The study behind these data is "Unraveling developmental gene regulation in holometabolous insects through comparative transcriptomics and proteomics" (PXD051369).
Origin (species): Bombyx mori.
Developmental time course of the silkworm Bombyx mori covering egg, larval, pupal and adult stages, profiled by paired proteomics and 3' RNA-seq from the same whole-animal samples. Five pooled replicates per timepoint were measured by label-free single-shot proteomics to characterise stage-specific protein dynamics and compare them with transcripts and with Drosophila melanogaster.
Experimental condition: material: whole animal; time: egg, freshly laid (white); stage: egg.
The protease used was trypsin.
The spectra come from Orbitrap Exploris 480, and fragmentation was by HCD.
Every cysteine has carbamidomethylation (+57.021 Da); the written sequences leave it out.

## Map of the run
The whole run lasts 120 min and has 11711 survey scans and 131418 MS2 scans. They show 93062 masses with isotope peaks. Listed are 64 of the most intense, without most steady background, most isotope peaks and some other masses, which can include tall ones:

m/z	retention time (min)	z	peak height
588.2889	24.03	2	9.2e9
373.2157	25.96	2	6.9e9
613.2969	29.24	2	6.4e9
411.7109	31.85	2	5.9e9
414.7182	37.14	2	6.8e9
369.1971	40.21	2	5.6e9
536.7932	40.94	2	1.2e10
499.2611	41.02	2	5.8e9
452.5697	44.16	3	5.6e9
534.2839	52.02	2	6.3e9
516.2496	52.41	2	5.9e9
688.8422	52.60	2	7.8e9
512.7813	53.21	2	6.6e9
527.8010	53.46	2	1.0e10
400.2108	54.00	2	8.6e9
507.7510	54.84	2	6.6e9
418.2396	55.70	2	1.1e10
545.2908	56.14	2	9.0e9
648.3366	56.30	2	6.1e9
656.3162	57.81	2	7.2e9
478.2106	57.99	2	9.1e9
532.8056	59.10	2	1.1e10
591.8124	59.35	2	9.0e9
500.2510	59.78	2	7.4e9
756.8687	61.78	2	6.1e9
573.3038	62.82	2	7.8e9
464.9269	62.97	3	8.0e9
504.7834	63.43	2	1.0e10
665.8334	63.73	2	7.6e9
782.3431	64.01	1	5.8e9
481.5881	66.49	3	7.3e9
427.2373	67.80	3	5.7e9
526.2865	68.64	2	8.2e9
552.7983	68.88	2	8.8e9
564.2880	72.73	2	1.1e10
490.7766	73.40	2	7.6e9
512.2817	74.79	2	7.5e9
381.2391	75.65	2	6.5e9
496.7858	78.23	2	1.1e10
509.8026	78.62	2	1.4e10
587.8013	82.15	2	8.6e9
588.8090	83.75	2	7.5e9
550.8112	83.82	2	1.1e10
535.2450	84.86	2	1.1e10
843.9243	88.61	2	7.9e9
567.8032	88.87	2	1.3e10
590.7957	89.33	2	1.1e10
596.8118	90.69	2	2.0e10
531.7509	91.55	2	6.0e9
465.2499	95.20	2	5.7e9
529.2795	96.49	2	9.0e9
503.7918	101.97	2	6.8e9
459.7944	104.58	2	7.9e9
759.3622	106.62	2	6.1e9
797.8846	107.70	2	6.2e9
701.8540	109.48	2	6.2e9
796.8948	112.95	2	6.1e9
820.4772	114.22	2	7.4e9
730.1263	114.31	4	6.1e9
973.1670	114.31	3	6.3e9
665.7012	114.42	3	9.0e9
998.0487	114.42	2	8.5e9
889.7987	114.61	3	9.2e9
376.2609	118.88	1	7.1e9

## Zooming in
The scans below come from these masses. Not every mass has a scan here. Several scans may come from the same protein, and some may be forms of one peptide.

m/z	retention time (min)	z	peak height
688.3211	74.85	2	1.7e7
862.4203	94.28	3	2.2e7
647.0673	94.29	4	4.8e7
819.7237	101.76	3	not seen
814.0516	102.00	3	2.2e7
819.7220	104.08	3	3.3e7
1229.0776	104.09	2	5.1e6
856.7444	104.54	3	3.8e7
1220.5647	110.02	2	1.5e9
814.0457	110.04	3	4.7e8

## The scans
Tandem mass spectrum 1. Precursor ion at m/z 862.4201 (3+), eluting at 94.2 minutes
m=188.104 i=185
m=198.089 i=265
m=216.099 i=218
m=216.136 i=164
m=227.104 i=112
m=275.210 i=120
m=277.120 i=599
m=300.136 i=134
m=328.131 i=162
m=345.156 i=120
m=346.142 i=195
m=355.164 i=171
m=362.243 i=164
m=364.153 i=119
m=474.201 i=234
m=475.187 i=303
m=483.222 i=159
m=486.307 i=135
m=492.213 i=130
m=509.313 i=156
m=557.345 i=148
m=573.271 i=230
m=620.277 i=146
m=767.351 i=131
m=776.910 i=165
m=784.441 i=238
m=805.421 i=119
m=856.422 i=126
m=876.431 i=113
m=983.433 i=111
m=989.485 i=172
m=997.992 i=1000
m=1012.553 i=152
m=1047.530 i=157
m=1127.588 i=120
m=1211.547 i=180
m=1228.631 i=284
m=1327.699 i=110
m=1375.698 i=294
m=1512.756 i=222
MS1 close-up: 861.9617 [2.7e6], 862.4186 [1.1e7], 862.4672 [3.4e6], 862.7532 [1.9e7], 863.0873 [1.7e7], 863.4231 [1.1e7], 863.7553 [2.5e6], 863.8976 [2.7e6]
Top hit: QSFEVPEQQHFTDLDFQFSKK (very high)
Protein: Egg-specific protein (693022, Q17219)
Fragment matches:
a2: 188.10
b2-H2O: 198.09
b2: 216.10
int. SK: 216.14
int. PE: 227.10
y2: 275.21
int. FE: 277.12
b3-H2O: 345.16
b3-NH3: 346.14
int. PEQ: 355.16
y3: 362.24
int. SFE: 364.15
b4-H2O: 474.20
b4-NH3: 475.19
int. PEQQ: 483.22
b4: 492.21
y4: 509.31
b5-H2O: 573.27
int. PEQQHF: 767.35
y6: 784.44
precursor-H2O+++: 856.42
y14-NH3++: 876.43
y16-NH3++: 989.49
y16++: 997.99
y8: 1012.55
y17++: 1047.53
y9: 1127.59
y10: 1228.63
y11: 1375.70
y12: 1512.76

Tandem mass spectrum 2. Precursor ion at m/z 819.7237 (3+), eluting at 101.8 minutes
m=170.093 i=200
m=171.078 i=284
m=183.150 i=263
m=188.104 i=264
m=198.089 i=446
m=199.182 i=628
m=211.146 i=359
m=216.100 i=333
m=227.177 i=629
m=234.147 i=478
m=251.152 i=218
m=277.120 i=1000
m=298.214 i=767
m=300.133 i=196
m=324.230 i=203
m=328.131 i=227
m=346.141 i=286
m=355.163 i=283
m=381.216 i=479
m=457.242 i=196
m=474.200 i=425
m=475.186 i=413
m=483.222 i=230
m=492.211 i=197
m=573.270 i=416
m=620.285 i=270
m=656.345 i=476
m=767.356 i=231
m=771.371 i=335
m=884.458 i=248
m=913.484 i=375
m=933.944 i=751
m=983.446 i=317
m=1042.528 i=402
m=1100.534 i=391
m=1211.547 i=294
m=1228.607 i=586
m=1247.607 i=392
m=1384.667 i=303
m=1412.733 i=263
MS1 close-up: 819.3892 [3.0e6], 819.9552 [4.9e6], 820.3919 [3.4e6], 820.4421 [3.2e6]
Relative to scan 1, the neutral mass is about 128.09 Da lighter. Shared peaks include that scan's b2 and b4. Shifted by that mass: that scan's y3 to 234.15 (y2 here), y4 to 381.22 (y3 here), y6 to 656.35 (y5 here), y8 to 884.46 (y7 here), y10 to 1100.53 (y9 here).
Top hit: QSFEVPEQQHFTDLDFQFSK (very high)
Protein: Egg-specific protein (693022, Q17219)
Fragment matches:
a2: 188.10
b2-H2O: 198.09
b2: 216.10
y2: 234.15
int. FE: 277.12
b3-NH3: 346.14
int. PEQ: 355.16
y3: 381.22
b4-H2O: 474.20
b4-NH3: 475.19
int. PEQQ: 483.22
b4: 492.21
b5-H2O: 573.27
int. PEQQH: 620.29
y5: 656.35
int. PEQQHF: 767.36
y6: 771.37
y7: 884.46
y15++: 933.94
y9: 1100.53
y10: 1247.61
y11: 1384.67

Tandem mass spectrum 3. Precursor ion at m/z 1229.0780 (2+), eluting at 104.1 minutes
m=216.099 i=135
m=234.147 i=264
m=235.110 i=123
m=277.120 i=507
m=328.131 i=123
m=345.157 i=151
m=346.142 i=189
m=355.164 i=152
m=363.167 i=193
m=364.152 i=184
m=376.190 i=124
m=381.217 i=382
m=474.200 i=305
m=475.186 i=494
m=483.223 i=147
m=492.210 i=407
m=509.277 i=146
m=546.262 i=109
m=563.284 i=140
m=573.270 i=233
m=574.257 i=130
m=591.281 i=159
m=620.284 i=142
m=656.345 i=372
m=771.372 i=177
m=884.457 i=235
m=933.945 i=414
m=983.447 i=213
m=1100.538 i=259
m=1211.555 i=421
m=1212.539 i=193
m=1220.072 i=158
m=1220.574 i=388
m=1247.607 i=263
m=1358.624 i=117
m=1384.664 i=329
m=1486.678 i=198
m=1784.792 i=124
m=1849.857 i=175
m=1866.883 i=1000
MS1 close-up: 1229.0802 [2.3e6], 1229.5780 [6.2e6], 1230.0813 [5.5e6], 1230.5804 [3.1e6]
Same neutral mass as scan 2, at another charge, but 2 min later. Recurring here: that scan's y3, y5, y6, y7, y9, y10, y11 and y15++.
Top hit: QSFEVPEQQHFTDLDFQFSK (very high)
Protein: Egg-specific protein (693022, Q17219)
Fragment matches:
b2: 216.10
y2: 234.15
int. SF: 235.11
int. FE: 277.12
b3-H2O: 345.16
b3-NH3: 346.14
int. PEQ: 355.16
b3: 363.17
int. SFE: 364.15
int. FEV: 376.19
y3: 381.22
b4-H2O: 474.20
b4-NH3: 475.19
int. PEQQ: 483.22
b4: 492.21
y4: 509.28
a5: 563.28
b5-H2O: 573.27
b5-NH3: 574.26
b5: 591.28
int. PEQQH: 620.28
y5: 656.35
y6: 771.37
y7: 884.46
y15++: 933.95
y9: 1100.54
precursor-H2O++: 1220.07
precursor-NH3++: 1220.57
y10: 1247.61
y11: 1384.66
b15-NH3: 1784.79
y15-NH3: 1849.86
y15: 1866.88

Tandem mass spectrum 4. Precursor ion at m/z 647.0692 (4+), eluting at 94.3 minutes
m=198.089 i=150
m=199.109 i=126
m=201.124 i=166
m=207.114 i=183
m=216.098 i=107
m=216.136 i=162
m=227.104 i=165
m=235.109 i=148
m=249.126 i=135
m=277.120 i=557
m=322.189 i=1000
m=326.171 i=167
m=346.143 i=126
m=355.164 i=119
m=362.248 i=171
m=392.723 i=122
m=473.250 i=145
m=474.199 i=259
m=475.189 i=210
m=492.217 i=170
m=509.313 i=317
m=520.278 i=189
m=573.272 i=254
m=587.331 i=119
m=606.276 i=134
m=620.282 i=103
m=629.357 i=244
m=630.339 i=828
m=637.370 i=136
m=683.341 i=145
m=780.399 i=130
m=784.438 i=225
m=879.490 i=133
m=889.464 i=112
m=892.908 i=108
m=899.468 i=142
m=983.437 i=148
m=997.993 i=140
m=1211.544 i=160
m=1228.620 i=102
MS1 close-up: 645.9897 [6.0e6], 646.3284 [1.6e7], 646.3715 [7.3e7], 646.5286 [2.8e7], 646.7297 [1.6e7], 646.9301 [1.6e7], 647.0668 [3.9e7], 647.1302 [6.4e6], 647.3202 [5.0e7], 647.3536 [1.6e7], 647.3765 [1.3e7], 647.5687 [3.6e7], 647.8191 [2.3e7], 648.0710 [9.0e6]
Same neutral mass as scan 1, in a different charge state and at about the same time. Shared peaks include scan 1's b2, b4, y3, y4, y6, y10 and y16++.
Top hit: QSFEVPEQQHFTDLDFQFSKK (high)
Protein: Egg-specific protein (693022, Q17219)
Fragment matches:
b2-H2O: 198.09
b2: 216.10
int. EVP: 326.17
b3-NH3: 346.14
int. PEQ: 355.16
y3: 362.25
y6++: 392.72
b4-H2O: 474.20
b4-NH3: 475.19
b4: 492.22
y4: 509.31
b5-H2O: 573.27
int. PEQQH: 620.28
y5: 637.37
y6: 784.44
b15-NH3++: 892.91
y7: 899.47
y16++: 997.99
b20-NH3++: 1211.54
y10: 1228.62

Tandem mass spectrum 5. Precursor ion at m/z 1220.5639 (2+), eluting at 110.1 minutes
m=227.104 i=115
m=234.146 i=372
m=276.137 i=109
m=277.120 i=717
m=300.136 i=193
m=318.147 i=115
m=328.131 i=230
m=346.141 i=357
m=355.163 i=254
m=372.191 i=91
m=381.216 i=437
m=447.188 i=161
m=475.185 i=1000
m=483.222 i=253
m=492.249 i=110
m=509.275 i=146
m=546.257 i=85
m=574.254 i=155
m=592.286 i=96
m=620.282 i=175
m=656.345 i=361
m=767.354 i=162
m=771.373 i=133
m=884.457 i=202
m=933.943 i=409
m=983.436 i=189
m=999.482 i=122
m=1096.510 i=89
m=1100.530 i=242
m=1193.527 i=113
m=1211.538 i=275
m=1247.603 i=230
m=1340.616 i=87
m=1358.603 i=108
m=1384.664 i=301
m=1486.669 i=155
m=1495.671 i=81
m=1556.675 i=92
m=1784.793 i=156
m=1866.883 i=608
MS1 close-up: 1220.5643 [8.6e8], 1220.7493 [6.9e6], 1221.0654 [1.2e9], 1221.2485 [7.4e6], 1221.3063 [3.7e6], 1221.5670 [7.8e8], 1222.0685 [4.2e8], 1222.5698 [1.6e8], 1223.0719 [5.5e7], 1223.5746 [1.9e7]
Relative to scan 3, this peptide measures about 17.03 Da lighter. The peaks in common include that scan's y5, y6, y7, y9, y10, y11, y15 and y15++. Moved by the same mass: that scan's b3 to 346.14, b4 to 475.19, b5 to 574.25.
Top hit: (pyro)-QSFEVPEQQHFTDLDFQFSK (very high)
Protein: Egg-specific protein (693022, Q17219)
Fragment matches:
int. PE: 227.10
y2: 234.15
int. FQ: 276.14
int. FE: 277.12
a3: 318.15
b3-H2O: 328.13
b3: 346.14
int. PEQ: 355.16
y3: 381.22
a4: 447.19
b4: 475.19
int. PEQQ: 483.22
y4-NH3: 492.25
y4: 509.28
a5: 546.26
b5: 574.25
int. PEQQH: 620.28
y5: 656.35
int. PEQQHF: 767.35
y6: 771.37
y7: 884.46
y15++: 933.94
y8: 999.48
y9: 1100.53
b10: 1193.53
y10: 1247.60
y11: 1384.66
b13: 1556.68
b15: 1784.79
y15: 1866.88

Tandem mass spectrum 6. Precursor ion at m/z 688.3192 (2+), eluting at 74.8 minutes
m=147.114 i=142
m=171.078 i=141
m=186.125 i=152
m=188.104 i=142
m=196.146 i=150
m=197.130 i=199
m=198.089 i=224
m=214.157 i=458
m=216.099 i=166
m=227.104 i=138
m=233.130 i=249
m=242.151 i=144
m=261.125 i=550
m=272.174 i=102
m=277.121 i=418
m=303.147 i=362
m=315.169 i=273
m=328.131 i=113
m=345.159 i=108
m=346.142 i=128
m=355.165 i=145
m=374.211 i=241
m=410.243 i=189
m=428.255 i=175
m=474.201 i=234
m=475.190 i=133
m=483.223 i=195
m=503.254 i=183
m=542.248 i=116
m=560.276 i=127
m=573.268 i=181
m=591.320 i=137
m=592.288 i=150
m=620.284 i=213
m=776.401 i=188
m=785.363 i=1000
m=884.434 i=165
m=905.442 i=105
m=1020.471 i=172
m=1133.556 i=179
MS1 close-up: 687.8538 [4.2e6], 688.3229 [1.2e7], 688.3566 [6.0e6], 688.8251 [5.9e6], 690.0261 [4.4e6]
Against scan 3, this peptide measures about 1081.52 Da lighter. The peaks in common include scan 3's b2. Moved by the same mass: scan 3's y11 to 303.15 (y2 here), y15 to 785.36 (y6 here).
Top hit: QSFEVPEQQHF (high)
Protein: Egg-specific protein (693022, Q17219)
Fragment matches:
a2: 188.10
b2-H2O: 198.09
b2: 216.10
y2: 303.15
b3-H2O: 345.16
b3-NH3: 346.14
b4-H2O: 474.20
b4-NH3: 475.19
int. PEQQ: 483.22
b5-H2O: 573.27
y6: 785.36
y7: 884.43

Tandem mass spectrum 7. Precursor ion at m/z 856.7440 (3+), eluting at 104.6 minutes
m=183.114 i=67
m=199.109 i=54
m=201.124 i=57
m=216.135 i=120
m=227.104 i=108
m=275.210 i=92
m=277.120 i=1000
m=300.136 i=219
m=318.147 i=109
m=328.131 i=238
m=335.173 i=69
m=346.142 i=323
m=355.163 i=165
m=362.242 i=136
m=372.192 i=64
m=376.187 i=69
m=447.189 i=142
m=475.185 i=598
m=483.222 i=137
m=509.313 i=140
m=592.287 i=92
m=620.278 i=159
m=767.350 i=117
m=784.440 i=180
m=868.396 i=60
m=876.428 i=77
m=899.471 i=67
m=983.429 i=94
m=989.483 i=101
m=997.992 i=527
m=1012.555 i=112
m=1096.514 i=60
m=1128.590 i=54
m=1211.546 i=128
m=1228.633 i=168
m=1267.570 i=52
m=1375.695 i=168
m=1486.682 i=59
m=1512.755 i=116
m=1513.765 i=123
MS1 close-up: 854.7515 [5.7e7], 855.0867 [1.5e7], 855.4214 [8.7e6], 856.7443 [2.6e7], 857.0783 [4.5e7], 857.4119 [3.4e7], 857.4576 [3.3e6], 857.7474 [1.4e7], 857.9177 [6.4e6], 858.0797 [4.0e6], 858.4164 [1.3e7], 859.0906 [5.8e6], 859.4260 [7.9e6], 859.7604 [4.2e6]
Compared with scan 1, the neutral mass is about 17.03 Da lighter. Recurring here: scan 1's y3, y4, y6, y8, y10, y11, y12 and y16++. Moved by the same mass: scan 1's b4 to 475.19.
Top hit: (pyro)-QSFEVPEQQHFTDLDFQFSKK (very high)
Protein: Egg-specific protein (693022, Q17219)
Fragment matches:
int. PE-CO: 199.11
int. SK: 216.14
int. PE: 227.10
y2: 275.21
int. FE: 277.12
a3: 318.15
b3-H2O: 328.13
b3: 346.14
int. PEQ: 355.16
y3: 362.24
int. FEV: 376.19
a4: 447.19
b4: 475.19
int. PEQQ: 483.22
y4: 509.31
int. PEQQHF: 767.35
y6: 784.44
y14-NH3++: 876.43
y7: 899.47
y16-NH3++: 989.48
y16++: 997.99
y8: 1012.56
b20++: 1211.55
y10: 1228.63
y11: 1375.70
y12: 1512.76
y12 isotope: 1513.77

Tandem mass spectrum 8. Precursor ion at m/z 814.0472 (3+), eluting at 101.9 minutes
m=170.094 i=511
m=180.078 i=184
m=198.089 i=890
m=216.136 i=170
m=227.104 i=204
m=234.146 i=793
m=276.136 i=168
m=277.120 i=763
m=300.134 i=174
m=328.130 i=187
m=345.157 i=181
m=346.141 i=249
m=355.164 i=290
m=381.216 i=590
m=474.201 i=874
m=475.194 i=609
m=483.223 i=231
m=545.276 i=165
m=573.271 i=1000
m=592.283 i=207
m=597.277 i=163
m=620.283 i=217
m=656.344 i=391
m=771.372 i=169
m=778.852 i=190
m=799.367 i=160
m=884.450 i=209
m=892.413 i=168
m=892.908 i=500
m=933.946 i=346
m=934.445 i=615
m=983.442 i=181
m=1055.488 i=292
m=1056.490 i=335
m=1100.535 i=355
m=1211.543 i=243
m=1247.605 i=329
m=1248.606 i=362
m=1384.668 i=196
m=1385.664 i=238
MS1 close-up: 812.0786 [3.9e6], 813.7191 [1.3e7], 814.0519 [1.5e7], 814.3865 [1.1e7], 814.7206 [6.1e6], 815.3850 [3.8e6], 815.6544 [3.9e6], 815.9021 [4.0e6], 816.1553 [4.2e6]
Same neutral mass as scan 5, at another charge, but 8 min earlier. Shared peaks include scan 5's y3, y5, y6, y7, y9, y10, y11 and y15++.
Top hit: (pyro)-QSFEVPEQQHFTDLDFQFSK (very high)
Protein: Egg-specific protein (693022, Q17219)
Fragment matches:
y2-H2O: 216.14
y2: 234.15
b3-H2O: 328.13
b3: 346.14
int. PEQ: 355.16
y3: 381.22
int. PEQQ: 483.22
int. PEQQH: 620.28
y5: 656.34
y6: 771.37
y7: 884.45
b15++: 892.91
y15++: 933.95
y15++ isotope: 934.45
y9: 1100.54
y10: 1247.61
y10 isotope: 1248.61
y11: 1384.67
y11 isotope: 1385.66

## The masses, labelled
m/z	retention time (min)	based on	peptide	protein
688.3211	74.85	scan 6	QSFEVPEQQHF	Egg-specific protein (Q17219)
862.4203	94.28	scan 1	QSFEVPEQQHFTDLDFQFSKK	Egg-specific protein (Q17219)
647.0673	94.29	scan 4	QSFEVPEQQHFTDLDFQFSKK	Egg-specific protein (Q17219)
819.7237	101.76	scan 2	QSFEVPEQQHFTDLDFQFSK	Egg-specific protein (Q17219)
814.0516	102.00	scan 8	(pyro)-QSFEVPEQQHFTDLDFQFSK	Egg-specific protein (Q17219)
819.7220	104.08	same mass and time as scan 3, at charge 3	QSFEVPEQQHFTDLDFQFSK	Egg-specific protein (Q17219)
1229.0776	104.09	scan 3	QSFEVPEQQHFTDLDFQFSK	Egg-specific protein (Q17219)
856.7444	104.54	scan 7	(pyro)-QSFEVPEQQHFTDLDFQFSKK	Egg-specific protein (Q17219)
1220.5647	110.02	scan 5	(pyro)-QSFEVPEQQHFTDLDFQFSK	Egg-specific protein (Q17219)
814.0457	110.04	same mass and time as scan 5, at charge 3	(pyro)-QSFEVPEQQHFTDLDFQFSK	Egg-specific protein (Q17219)

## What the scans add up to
- Scans 1, 2, 3, 4, 5, 6, 7 and 8: 3 peptides of Egg-specific protein (693022, Q17219). These scans cover residues 522-542 of its 559 residues.